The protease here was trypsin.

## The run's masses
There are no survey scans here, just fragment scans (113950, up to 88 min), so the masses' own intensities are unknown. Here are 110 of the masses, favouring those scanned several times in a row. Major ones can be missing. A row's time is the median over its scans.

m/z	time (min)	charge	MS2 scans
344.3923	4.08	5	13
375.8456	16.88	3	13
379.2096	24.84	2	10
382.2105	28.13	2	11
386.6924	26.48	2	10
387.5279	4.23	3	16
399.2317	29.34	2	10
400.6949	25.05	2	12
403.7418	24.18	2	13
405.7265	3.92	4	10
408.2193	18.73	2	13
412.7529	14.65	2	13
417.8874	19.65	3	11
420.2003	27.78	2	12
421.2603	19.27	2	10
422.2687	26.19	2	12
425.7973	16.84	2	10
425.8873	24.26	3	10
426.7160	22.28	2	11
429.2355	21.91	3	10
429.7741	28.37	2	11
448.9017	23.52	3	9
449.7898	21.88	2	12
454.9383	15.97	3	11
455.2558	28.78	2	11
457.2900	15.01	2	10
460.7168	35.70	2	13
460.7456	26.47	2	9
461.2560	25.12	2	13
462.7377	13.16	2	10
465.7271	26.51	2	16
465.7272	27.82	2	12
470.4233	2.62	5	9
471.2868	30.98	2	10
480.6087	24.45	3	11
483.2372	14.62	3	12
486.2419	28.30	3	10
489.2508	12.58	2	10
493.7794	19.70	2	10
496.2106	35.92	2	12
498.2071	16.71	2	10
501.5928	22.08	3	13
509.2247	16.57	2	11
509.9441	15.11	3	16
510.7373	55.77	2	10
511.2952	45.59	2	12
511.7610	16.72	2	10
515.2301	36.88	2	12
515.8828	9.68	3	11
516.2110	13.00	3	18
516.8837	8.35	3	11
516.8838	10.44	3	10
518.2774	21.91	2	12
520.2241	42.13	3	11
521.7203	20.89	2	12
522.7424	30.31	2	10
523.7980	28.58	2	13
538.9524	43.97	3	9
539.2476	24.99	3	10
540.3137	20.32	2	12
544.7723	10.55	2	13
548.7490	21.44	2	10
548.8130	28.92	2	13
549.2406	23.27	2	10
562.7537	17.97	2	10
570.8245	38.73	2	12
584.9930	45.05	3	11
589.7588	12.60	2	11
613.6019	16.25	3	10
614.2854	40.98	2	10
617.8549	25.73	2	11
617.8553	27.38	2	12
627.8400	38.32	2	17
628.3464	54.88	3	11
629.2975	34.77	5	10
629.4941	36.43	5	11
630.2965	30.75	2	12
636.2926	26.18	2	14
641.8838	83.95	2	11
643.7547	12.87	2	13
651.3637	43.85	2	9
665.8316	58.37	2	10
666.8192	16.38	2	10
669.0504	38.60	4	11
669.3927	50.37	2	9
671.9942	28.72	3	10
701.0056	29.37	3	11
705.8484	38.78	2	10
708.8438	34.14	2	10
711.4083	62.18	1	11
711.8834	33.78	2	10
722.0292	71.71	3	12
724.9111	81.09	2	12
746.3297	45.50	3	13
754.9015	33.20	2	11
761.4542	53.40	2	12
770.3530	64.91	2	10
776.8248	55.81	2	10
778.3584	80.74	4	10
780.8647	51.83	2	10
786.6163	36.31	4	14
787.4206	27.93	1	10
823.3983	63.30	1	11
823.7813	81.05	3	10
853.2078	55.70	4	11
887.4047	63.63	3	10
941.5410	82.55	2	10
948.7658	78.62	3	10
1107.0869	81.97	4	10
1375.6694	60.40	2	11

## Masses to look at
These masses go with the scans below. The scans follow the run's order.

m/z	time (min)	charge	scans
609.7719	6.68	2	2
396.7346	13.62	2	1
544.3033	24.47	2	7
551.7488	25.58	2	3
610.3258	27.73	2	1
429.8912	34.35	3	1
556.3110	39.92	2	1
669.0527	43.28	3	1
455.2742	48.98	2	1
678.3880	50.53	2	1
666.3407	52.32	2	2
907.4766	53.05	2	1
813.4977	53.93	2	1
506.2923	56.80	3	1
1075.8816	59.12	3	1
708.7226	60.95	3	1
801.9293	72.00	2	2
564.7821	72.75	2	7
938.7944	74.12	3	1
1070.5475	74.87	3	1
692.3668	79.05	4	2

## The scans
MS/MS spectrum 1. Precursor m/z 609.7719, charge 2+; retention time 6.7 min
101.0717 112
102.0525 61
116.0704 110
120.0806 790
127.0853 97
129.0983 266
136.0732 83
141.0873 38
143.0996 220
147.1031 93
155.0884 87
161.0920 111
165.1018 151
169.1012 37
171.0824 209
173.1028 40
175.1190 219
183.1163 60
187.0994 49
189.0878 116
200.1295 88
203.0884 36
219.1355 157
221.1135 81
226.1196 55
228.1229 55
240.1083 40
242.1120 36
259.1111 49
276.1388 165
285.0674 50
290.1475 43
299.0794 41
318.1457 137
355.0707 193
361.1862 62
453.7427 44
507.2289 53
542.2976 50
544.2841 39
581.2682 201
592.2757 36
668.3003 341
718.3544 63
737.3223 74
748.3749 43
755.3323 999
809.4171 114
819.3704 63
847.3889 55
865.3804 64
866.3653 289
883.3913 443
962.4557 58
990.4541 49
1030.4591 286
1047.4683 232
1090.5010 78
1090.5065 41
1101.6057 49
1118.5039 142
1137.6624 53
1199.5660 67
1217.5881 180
Sequence: STFQSSGYADR
Confidence: 99%
What each peak is: 755.3323 (y7), 120.0806 (imm(F)), 883.3913 (y8), 668.3003 (y6), 866.3653 (y8-NH3), 1030.4591 (y9), 175.1190 (y1), 581.2682 (y5), 318.1457 (b3-H2O), 189.0878 (b2), 101.0717 (imm(Q)), 161.0920 (a2), 737.3223 (y7-H2O), 865.3804 (y8-H2O), 361.1862 (y3), 290.1475 (y2)

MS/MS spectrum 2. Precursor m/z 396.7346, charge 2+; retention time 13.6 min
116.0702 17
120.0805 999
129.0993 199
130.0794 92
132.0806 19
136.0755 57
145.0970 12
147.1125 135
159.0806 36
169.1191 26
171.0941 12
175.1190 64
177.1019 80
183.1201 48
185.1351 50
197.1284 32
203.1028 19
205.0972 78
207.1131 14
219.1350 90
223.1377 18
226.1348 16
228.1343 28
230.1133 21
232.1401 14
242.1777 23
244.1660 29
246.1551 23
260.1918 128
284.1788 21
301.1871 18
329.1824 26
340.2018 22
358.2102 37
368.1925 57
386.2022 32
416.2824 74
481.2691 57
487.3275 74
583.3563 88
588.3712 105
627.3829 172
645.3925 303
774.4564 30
Sequence: FGTAGVLK
Confidence: 99%
What each peak is: 120.0805 (imm(F)), 645.3925 (y7), 627.3829 (y7-H2O), 147.1125 (y1), 588.3712 (y6), 177.1019 (a2), 205.0972 (b2), 487.3275 (y5), 416.2824 (y4), 244.1660 (y5^2), 228.1343 (int AGV), 329.1824 (int TAGV), 230.1133 (int GTA)

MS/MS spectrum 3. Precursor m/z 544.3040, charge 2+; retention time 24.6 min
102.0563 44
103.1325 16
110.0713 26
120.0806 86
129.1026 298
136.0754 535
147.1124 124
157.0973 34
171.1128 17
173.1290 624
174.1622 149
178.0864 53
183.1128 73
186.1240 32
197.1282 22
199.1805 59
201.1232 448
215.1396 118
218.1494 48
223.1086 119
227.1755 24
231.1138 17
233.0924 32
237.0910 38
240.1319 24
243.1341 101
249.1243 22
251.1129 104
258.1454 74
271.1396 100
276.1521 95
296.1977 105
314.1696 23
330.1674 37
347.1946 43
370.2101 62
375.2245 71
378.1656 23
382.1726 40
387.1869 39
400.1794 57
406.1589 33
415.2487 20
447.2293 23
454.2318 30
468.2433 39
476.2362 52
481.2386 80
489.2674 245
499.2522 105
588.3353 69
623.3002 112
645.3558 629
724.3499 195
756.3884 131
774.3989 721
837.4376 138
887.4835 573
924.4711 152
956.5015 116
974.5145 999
Sequence: ISLEGVNVEK
Confidence: 99%
What each peak is: 974.5145 (y9), 774.3989 (y7), 645.3558 (y6), 173.1290 (a2), 887.4835 (y8), 201.1232 (b2), 129.1026 (y1-H2O), 489.2674 (y4), 924.4711 (b9-NH3), 756.3884 (y7-H2O), 147.1124 (y1), 215.1396 (int LE-CO), 956.5015 (y9-H2O), 296.1977 (b3-H2O), 243.1341 (int LE), 271.1396 (int GVN), 276.1521 (y2), 258.1454 (y2-H2O), 183.1128 (b2-H2O), 375.2245 (y3), 588.3353 (y5), 370.2101 (int GVNV), 400.1794 (int EGVN), 102.0563 (imm(E)), 387.1869 (int SLEG), 330.1674 (int SLE), 157.0973 (int GV)
Probable co-eluting peptide: YSLTFEEAK/2 at m/z 544.27, with 218.1494 (y2), 347.1946 (y3), 476.2362 (y4), 623.3002 (y5), 724.3499 (y6), 837.4376 (y7)

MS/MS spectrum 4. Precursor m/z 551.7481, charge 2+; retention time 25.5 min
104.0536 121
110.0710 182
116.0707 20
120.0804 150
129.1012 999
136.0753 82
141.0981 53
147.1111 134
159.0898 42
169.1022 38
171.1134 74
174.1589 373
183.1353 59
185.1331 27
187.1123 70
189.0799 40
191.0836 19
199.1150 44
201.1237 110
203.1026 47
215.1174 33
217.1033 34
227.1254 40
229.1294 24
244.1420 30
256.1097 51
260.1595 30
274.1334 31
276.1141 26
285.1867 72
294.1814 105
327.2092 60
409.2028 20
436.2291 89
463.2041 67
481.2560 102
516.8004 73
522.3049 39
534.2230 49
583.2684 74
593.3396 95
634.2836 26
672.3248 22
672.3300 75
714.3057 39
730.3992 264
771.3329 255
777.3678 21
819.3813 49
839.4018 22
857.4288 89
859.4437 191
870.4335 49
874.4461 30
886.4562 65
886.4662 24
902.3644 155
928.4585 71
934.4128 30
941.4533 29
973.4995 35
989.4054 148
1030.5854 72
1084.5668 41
Sequence: LSMGMSSDFK
Confidence: 99%
What each peak is: 129.1012 (y1-H2O), 771.3329 (y7), 902.3644 (y8), 120.0804 (imm(F)), 989.4054 (y9), 147.1111 (y1), 104.0536 (imm(M)), 201.1237 (b2), 294.1814 (y2), 583.2684 (y5), 714.3057 (y6), 409.2028 (y3)

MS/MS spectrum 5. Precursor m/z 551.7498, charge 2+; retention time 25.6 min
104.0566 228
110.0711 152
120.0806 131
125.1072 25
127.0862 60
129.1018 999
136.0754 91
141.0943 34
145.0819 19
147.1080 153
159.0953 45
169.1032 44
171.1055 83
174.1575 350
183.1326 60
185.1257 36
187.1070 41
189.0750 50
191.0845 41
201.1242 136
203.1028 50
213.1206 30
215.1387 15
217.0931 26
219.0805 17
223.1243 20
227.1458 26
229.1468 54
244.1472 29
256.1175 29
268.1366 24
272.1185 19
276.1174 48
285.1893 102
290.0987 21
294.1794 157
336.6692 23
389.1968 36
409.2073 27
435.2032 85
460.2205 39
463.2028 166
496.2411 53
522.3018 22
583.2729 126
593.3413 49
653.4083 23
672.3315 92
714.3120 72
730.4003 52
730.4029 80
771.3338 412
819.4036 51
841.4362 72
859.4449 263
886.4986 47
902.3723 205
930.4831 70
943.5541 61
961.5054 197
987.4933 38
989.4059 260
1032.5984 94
Same precursor as scan 4 and at about the same time. Recurring here: that scan's b2, y2, y3, y5, y6, y7, y8 and y9.
Sequence: LSMGMSSDFK
Confidence: 99%
What each peak is: 129.1018 (y1-H2O), 771.3338 (y7), 989.4059 (y9), 902.3723 (y8), 294.1794 (y2), 201.1242 (b2), 120.0806 (imm(F)), 583.2729 (y5), 714.3120 (y6), 496.2411 (y4), 409.2073 (y3), 290.0987 (int SSD)

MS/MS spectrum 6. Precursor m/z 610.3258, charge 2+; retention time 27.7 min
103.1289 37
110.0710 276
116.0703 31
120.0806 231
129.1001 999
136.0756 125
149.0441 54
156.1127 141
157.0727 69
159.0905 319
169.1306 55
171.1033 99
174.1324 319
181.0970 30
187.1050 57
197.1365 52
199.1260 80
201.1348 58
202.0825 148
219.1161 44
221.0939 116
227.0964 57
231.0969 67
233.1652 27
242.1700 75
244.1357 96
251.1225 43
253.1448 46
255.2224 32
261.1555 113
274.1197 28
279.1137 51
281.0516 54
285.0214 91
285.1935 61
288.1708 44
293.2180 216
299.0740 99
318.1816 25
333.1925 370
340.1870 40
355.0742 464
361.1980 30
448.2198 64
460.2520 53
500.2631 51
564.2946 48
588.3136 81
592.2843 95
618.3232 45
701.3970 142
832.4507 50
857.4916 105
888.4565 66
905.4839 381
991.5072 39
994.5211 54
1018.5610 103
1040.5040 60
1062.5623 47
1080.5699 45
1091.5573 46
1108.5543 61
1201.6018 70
Sequence: NSLGFLQQANK
Confidence: 99%
What each peak is: 905.4839 (y8), 120.0806 (imm(F)), 202.0825 (b2), 701.3970 (y6), 261.1555 (y2), 1018.5610 (y9), 588.3136 (y5), 888.4565 (b8), 460.2520 (y4)

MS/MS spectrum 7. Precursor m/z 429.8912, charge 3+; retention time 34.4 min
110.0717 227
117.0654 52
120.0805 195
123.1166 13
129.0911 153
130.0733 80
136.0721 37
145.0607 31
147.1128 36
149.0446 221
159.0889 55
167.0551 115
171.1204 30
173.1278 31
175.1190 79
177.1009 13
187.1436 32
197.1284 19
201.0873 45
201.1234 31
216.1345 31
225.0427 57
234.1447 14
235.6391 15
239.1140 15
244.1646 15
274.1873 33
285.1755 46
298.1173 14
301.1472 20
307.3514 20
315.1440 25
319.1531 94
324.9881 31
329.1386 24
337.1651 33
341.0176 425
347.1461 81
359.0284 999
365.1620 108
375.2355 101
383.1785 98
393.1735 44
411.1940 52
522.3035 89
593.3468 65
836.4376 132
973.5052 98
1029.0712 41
Sequence: GSGLHGWAFTVR
Confidence: 99%
What each peak is: 110.0717 (imm(H)), 120.0805 (imm(F)), 836.4376 (y7), 375.2355 (y3), 973.5052 (y8), 522.3035 (y4), 175.1190 (y1), 593.3468 (y5), 117.0654 (a2), 274.1873 (y2), 145.0607 (b2), 315.1440 (int GWA)

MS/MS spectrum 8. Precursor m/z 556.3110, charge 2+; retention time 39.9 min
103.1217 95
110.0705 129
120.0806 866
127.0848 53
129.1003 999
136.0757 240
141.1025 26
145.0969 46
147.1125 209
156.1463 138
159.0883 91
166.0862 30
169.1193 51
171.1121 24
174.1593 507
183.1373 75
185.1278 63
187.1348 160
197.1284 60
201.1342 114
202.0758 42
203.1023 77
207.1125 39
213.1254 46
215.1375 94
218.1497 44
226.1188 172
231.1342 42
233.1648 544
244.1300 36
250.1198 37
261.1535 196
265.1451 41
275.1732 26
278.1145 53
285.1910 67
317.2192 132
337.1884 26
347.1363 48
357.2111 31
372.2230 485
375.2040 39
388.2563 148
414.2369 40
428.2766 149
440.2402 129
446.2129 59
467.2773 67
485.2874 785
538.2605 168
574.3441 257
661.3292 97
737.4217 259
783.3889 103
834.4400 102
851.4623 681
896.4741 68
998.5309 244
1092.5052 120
Sequence: LFNYSVAGLK
Confidence: 95%
What each peak is: 120.0806 (imm(F)), 851.4623 (y8), 233.1648 (a2), 737.4217 (y7), 998.5309 (y9), 136.0757 (imm(Y)), 147.1125 (y1), 538.2605 (b4), 388.2563 (y4), 317.2192 (y3), 834.4400 (y8-NH3), 375.2040 (b3)

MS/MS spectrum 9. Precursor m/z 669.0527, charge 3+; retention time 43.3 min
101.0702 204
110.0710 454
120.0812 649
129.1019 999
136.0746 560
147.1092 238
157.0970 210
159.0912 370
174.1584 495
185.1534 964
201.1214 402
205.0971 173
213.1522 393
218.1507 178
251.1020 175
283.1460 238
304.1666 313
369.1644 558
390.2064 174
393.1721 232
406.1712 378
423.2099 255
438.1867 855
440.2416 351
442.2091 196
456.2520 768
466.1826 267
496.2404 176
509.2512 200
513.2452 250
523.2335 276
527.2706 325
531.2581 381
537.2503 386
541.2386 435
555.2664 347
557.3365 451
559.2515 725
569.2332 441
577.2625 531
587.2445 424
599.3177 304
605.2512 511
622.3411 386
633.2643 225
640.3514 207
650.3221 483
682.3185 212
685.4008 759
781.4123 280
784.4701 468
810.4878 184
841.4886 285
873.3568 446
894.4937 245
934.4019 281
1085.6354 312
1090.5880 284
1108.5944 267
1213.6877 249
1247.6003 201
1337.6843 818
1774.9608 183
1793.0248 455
Sequence: LVELLSHQSTLVQTPALR
Confidence: 90%
What each peak is: 685.4008 (y6), 784.4701 (y7), 1793.0248 (y16), 110.0710 (imm(H)), 557.3365 (y5), 1085.6354 (y10), 1090.5880 (b10-H2O), 1108.5944 (b10), 1213.6877 (y11), 101.0702 (imm(Q)), 1774.9608 (y16-H2O)

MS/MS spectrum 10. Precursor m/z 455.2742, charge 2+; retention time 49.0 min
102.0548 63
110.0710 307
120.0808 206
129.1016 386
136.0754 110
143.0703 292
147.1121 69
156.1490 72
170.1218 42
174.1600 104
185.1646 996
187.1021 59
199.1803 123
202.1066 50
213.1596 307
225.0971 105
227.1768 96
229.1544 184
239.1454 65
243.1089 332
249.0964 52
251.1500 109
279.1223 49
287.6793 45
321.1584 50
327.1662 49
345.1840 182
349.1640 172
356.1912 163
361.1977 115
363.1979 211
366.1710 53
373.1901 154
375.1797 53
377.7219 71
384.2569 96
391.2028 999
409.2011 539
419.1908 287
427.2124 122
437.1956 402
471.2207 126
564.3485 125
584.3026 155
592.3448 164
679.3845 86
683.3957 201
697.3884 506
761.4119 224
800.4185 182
Sequence: LVLLDLHS
Confidence: 99%
What each peak is: 185.1646 (a2), 697.3884 (y6), 243.1089 (y2), 110.0710 (imm(H)), 213.1596 (b2), 356.1912 (y3), 584.3026 (y5), 471.2207 (y4), 225.0971 (y2-H2O), 679.3845 (y6-H2O)

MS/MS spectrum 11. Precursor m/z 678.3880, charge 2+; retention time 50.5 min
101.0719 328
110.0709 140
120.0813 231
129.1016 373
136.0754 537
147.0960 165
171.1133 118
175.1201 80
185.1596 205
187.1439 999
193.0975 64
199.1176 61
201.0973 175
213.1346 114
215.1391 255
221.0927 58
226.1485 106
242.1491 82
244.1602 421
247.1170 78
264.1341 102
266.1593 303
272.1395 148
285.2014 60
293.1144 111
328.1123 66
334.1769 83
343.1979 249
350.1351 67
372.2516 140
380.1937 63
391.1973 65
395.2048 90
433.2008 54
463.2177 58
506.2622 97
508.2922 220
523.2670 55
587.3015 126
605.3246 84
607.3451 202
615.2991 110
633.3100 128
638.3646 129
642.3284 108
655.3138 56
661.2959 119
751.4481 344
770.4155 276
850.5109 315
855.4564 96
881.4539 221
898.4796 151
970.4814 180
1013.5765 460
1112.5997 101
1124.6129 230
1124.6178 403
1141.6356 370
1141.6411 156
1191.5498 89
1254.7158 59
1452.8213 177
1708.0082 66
Sequence: TIQYVLEHKPK
Confidence: 99%
What each peak is: 187.1439 (a2), 136.0754 (imm(Y)), 1013.5765 (y8), 129.1016 (y1-H2O), 1141.6356 (y9), 751.4481 (y6), 101.0719 (imm(Q)), 850.5109 (y7), 215.1391 (b2), 343.1979 (b3), 1124.6129 (y9-NH3), 110.0709 (imm(H)), 638.3646 (y5), 1112.5997 (b9), 506.2622 (b4), 395.2048 (int EHK), 605.3246 (b5), 391.1973 (int QYV), 380.1937 (int LEH), 1254.7158 (y10)

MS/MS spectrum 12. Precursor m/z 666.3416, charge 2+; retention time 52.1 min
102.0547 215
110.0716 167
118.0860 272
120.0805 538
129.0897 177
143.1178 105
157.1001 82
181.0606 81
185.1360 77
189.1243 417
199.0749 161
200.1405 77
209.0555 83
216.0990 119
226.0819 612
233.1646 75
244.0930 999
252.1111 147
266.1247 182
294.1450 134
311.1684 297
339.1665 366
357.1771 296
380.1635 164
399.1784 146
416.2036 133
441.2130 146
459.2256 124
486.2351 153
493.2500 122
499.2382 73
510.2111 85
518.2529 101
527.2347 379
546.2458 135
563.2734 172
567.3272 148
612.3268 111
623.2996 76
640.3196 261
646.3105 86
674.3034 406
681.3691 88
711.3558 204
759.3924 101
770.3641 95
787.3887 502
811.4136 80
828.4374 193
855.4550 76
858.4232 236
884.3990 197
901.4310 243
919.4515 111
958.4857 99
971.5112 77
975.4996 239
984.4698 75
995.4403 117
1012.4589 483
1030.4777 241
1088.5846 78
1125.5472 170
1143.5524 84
Sequence: ENLFFNHQLAV
Confidence: 99%
What each peak is: 244.0930 (b2), 226.0819 (b2-H2O), 120.0805 (imm(F)), 1012.4589 (b8-H2O), 189.1243 (y2), 527.2347 (int FNHQ), 339.1665 (b3-H2O), 357.1771 (b3), 118.0860 (y1), 1030.4777 (b8), 975.4996 (y8), 102.0547 (a1), 884.3990 (b7-H2O), 828.4374 (y7), 266.1247 (int HQ), 563.2734 (b9-H2O^2), 1125.5472 (b9-H2O), 110.0716 (imm(H)), 486.2351 (b4-H2O), 567.3272 (y5), 252.1111 (int NH), 399.1784 (int FNH), 546.2458 (int FFNH), 493.2500 (int NHQL), 216.0990 (a2), 958.4857 (y8-NH3), 681.3691 (y6), 1143.5524 (b9), 811.4136 (y7-NH3), 1088.5846 (y9)

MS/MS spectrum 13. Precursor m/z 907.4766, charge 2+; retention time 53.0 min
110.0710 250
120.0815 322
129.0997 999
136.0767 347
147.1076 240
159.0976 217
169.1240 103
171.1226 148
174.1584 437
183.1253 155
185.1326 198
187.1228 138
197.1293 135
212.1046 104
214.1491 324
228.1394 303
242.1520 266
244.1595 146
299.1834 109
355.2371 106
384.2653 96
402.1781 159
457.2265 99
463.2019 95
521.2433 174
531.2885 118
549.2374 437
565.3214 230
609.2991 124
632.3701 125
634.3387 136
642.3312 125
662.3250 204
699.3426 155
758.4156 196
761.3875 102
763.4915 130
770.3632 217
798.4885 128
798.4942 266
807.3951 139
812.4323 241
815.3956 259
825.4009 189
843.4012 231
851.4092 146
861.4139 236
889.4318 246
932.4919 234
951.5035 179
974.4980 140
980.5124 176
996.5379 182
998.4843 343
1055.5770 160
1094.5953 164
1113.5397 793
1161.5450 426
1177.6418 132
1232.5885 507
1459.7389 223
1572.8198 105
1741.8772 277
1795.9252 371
Sequence: QLLNLAYLDATNSSYK
Confidence: 70%
What each peak is: 1232.5885 (y11), 1161.5450 (y10), 136.0767 (imm(Y)), 998.4843 (y9), 242.1520 (b2), 1459.7389 (y13), 770.3632 (y7), 699.3426 (y6), 355.2371 (b3), 1572.8198 (y14)

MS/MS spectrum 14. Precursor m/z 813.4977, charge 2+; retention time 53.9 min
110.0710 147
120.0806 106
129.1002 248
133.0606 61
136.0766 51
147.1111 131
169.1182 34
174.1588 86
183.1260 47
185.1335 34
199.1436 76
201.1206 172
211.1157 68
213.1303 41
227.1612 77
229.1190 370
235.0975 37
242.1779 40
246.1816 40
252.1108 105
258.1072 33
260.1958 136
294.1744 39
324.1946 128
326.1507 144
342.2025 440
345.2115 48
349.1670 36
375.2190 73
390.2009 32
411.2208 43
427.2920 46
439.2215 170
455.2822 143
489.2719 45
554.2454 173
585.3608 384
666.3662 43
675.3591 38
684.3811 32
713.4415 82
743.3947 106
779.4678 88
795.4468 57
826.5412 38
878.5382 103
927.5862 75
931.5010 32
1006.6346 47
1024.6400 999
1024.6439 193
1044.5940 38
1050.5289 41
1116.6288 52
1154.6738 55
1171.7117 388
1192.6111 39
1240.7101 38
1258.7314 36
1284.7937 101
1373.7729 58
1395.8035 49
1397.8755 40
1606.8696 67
Sequence: EVLLFPTLKPEIVK
Confidence: 99%
What each peak is: 1024.6400 (y9), 342.2025 (b3), 1171.7117 (y10), 585.3608 (y5), 229.1190 (b2), 201.1206 (a2), 455.2822 (b4), 147.1111 (y1), 324.1946 (b3-H2O), 120.0806 (imm(F)), 1284.7937 (y11), 927.5862 (y8), 1154.6738 (y10-NH3), 1006.6346 (y9-H2O), 427.2920 (a4), 246.1816 (y2), 1397.8755 (y12), 826.5412 (y7)

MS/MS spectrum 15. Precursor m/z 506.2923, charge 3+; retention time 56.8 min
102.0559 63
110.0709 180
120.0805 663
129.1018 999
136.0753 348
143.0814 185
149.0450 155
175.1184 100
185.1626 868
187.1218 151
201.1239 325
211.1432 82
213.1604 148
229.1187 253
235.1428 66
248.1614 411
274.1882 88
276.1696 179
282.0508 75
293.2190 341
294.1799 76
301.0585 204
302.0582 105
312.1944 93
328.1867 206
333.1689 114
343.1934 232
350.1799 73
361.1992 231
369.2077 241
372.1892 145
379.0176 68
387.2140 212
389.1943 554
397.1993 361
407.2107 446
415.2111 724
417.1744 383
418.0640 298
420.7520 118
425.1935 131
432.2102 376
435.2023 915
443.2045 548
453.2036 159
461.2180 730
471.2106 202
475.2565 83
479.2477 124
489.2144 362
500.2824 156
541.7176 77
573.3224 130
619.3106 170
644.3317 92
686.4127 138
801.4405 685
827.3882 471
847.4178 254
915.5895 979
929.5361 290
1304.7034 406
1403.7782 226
Sequence: IVDLFKDLDPLTK
Confidence: 99%
What each peak is: 129.1018 (y1-H2O), 185.1626 (a2), 801.4405 (y7), 120.0805 (imm(F)), 248.1614 (y2), 1304.7034 (y11), 929.5361 (y8), 1403.7782 (y12), 328.1867 (b3), 500.2824 (p-H2O^3), 213.1604 (b2), 686.4127 (y6), 573.3224 (y5), 312.1944 (int PLT), 475.2565 (int VDLF), 294.1799 (int PLT-H2O)

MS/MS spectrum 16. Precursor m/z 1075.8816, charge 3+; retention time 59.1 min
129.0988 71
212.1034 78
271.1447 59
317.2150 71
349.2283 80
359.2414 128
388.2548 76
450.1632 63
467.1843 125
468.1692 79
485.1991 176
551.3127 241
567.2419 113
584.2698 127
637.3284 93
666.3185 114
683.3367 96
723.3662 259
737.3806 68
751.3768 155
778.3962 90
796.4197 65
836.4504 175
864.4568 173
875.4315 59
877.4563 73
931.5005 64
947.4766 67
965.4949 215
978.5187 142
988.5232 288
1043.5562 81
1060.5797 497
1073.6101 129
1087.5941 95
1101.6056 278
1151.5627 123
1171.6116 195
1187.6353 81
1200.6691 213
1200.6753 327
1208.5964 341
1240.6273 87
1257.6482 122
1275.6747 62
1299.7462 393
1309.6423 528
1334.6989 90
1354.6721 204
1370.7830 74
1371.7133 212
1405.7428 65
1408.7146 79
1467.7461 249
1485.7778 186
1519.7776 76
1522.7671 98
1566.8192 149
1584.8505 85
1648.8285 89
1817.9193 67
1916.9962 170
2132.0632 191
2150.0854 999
Sequence: LPLVGGHEGAGIVVAM(ox)GENVTGWEIGDYAGIK
Confidence: 99%
What each peak is: 1309.6423 (y12), 1299.7462 (b14), 1208.5964 (y11), 1200.6753 (b13), 988.5232 (b11), 1101.6056 (b12), 723.3662 (y7), 551.3127 (y5), 965.4949 (y9), 836.4504 (y8), 1916.9962 (b20), 1073.6101 (a12), 1151.5627 (y10), 1522.7671 (y14), 1408.7146 (y13), 388.2548 (y4), 1370.7830 (b15), 317.2150 (y3), 947.4766 (y9-H2O), 1817.9193 (b19), 931.5005 (b10)

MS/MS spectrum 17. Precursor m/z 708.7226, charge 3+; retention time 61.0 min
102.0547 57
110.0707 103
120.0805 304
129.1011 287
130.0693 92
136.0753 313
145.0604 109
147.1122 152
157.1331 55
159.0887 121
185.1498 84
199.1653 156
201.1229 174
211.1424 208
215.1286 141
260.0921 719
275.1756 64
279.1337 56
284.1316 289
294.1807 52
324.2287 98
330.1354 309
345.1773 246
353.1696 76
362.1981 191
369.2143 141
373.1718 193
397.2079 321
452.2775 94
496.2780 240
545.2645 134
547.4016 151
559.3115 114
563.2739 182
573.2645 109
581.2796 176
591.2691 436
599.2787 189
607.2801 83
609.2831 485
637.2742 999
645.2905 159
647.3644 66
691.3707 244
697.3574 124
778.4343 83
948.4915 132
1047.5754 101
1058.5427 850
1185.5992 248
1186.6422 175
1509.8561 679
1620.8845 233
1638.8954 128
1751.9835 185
Sequence: SGDIIEPLLKPQWWVSQK
Confidence: 99%
What each peak is: 1058.5427 (y8), 260.0921 (b3), 1509.8561 (y12), 129.1011 (y1-H2O), 345.1773 (y3-NH3), 1620.8845 (y13-H2O), 373.1718 (b4), 362.1981 (y3), 1751.9835 (y14), 1186.6422 (y9), 147.1122 (y1), 1638.8954 (y13), 145.0604 (b2), 324.2287 (int PLL), 275.1756 (y2), 102.0547 (imm(E))

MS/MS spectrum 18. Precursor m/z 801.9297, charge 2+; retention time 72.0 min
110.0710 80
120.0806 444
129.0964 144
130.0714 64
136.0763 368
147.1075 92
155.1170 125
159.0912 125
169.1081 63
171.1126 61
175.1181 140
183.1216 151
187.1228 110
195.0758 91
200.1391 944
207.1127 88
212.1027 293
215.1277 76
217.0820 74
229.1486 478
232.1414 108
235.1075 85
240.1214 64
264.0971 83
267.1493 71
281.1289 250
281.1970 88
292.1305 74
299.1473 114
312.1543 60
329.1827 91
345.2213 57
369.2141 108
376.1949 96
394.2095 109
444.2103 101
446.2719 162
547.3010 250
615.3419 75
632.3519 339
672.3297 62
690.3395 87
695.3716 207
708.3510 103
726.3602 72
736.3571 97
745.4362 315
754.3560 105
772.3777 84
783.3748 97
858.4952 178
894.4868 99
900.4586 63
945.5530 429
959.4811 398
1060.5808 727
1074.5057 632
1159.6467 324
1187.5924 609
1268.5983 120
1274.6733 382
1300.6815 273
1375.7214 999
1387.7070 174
Sequence: NITDVDSLIWTIGR
Confidence: 99%
What each peak is: 1375.7214 (y12), 200.1391 (a2), 1060.5808 (y9), 945.5530 (y8), 1274.6733 (y11), 632.3519 (y5), 1159.6467 (y10), 745.4362 (y6), 446.2719 (y4), 175.1181 (y1), 159.0912 (imm(W)), 232.1414 (y2), 444.2103 (b4), 329.1827 (b3), 217.0820 (int TD), 171.1126 (int IG), 312.1543 (b3-NH3), 345.2213 (y3)

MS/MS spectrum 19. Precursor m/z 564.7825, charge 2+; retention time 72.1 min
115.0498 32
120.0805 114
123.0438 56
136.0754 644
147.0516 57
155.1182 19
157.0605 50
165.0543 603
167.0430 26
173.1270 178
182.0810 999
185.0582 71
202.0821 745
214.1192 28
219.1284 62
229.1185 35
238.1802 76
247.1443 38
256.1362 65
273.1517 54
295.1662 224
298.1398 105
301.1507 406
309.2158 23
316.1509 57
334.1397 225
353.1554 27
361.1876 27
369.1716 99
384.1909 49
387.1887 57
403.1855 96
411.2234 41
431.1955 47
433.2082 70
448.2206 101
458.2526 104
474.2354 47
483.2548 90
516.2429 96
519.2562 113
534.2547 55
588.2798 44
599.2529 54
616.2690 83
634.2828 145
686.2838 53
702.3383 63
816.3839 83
Sequence: SNVFADLSLY
Confidence: 99%
What each peak is: 182.0810 (y1), 202.0821 (b2), 136.0754 (imm(Y)), 301.1507 (b3), 334.1397 (int FAD), 295.1662 (y2), 634.2828 (b6), 120.0805 (imm(F)), 519.2562 (b5), 298.1398 (int DLS-H2O), 448.2206 (b4), 616.2690 (b6-H2O), 816.3839 (b8-H2O), 185.0582 (b2-NH3), 433.2082 (int VFAD), 387.1887 (int ADLS), 316.1509 (int DLS), 431.1955 (b4-NH3), 247.1443 (int VF), 229.1185 (int DL), 214.1192 (int NV), 361.1876 (int NVF)

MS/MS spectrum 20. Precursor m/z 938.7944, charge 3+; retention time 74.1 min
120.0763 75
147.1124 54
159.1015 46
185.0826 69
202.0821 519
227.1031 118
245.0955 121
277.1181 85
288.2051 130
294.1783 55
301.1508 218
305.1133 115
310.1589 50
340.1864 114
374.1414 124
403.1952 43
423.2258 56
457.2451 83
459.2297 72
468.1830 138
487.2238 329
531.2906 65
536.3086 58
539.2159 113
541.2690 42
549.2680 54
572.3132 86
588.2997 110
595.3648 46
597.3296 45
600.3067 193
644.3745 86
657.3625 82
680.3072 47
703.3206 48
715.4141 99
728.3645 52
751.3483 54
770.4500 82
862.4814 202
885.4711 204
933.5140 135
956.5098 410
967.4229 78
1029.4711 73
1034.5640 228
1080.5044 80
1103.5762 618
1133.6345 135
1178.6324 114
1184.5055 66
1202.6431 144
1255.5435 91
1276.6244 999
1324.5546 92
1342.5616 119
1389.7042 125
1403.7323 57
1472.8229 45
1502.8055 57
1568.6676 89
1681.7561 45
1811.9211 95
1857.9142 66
Sequence: NDGNPDTHSFVASPEIVTAFAIAGDLR
Confidence: 90%
What each peak is: 202.0821 (a2), 1034.5640 (y10), 862.4814 (y8), 1133.6345 (y11), 933.5140 (y9), 288.2051 (y2), 1342.5616 (b13), 340.1864 (int PEI), 715.4141 (y7), 1324.5546 (b13-H2O), 1255.5435 (b12), 1568.6676 (b15), 644.3745 (y6), 1184.5055 (b11), 531.2906 (y5), 423.2258 (y8-NH3^2), 1681.7561 (b16), 1472.8229 (y14)

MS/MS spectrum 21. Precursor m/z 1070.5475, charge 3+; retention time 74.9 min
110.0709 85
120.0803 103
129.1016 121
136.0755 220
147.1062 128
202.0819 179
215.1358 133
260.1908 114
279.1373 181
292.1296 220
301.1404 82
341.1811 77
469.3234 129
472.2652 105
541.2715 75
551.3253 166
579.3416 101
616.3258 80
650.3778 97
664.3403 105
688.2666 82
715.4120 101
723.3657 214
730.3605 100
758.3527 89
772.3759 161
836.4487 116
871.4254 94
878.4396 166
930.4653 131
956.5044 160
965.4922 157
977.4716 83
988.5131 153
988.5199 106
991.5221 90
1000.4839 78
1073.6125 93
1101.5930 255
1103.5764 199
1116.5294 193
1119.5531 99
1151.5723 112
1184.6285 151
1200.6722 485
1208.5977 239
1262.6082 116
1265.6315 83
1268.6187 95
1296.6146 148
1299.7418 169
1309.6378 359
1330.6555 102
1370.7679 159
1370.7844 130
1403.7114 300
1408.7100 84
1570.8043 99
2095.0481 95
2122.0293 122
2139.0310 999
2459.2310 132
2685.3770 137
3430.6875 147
Relative to scan 16, this peptide measures about 16.00 Da lighter. The peaks in common include scan 16's y5, y7, y8, y9, y10, y11, y12 and y13.
Sequence: LPLVGGHEGAGIVVAMGENVTGWEIGDYAGIK
Confidence: 90%
What each peak is: 1200.6722 (b13), 1309.6378 (y12), 1101.5930 (b12), 1208.5977 (y11), 292.1296 (int YAG), 136.0755 (imm(Y)), 723.3657 (y7), 1299.7418 (b14), 551.3253 (y5), 965.4922 (y9), 1370.7844 (b15), 129.1016 (y1-H2O), 836.4487 (y8), 1151.5723 (y10), 988.5199 (b11), 650.3778 (b14^2), 1268.6187 (y25^2), 1073.6125 (a12), 110.0709 (imm(H)), 1408.7100 (y13)

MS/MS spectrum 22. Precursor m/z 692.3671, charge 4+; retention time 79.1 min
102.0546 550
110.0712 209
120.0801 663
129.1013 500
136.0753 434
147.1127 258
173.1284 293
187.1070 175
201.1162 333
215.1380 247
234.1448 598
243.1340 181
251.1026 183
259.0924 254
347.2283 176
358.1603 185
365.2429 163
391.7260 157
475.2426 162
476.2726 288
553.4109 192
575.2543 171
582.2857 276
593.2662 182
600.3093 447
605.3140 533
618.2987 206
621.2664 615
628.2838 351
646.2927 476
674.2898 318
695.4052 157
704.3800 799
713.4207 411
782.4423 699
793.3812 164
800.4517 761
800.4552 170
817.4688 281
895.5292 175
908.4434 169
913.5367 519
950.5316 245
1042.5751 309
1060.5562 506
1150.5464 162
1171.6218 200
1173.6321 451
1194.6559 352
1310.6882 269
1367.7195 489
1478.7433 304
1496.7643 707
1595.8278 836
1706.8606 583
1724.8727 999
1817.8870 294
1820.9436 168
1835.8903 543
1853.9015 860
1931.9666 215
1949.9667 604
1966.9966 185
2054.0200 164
Sequence: KLQETLSLEEVEGHLNEIVEEISK
Confidence: 99%
What each peak is: 1724.8727 (y15), 1853.9015 (y16), 1595.8278 (y14), 704.3800 (y6), 800.4517 (b7), 1496.7643 (y13), 782.4423 (b7-H2O), 1949.9667 (b17), 234.1448 (y2), 1706.8606 (y15-H2O), 102.0546 (imm(E)), 1835.8903 (y16-H2O), 605.3140 (y5), 913.5367 (b8), 1060.5562 (y9), 129.1013 (y1-H2O), 1367.7195 (y12), 1173.6321 (y10), 713.4207 (b6), 1042.5751 (b9), 1478.7433 (y13-H2O), 476.2726 (y4), 817.4688 (y7), 1310.6882 (y11), 147.1127 (y1), 259.0924 (int EE), 215.1380 (int TL), 1931.9666 (b17-H2O), 110.0712 (imm(H)), 1171.6218 (b10), 358.1603 (int EEV), 1966.9966 (y17), 243.1340 (int LE), 347.2283 (y3), 895.5292 (b8-H2O), 1820.9436 (b16), 2054.0200 (y18), 695.4052 (b6-H2O), 391.7260 (b7-H2O^2)

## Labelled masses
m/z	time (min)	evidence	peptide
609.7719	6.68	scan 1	STFQSSGYADR
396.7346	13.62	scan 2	FGTAGVLK
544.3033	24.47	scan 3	ISLEGVNVEK
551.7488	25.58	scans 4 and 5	LSMGMSSDFK
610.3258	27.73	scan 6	NSLGFLQQANK
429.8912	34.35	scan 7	GSGLHGWAFTVR
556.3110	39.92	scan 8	LFNYSVAGLK
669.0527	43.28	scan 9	LVELLSHQSTLVQTPALR
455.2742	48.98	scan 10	LVLLDLHS
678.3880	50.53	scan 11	TIQYVLEHKPK
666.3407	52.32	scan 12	ENLFFNHQLAV
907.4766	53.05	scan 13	QLLNLAYLDATNSSYK (uncertain)
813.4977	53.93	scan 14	EVLLFPTLKPEIVK
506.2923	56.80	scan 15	IVDLFKDLDPLTK
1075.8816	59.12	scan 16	LPLVGGHEGAGIVVAM(ox)GENVTGWEIGDYAGIK
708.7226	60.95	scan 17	SGDIIEPLLKPQWWVSQK
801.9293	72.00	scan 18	NITDVDSLIWTIGR
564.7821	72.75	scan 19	SNVFADLSLY
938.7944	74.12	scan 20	NDGNPDTHSFVASPEIVTAFAIAGDLR
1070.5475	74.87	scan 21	LPLVGGHEGAGIVVAMGENVTGWEIGDYAGIK
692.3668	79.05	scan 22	KLQETLSLEEVEGHLNEIVEEISK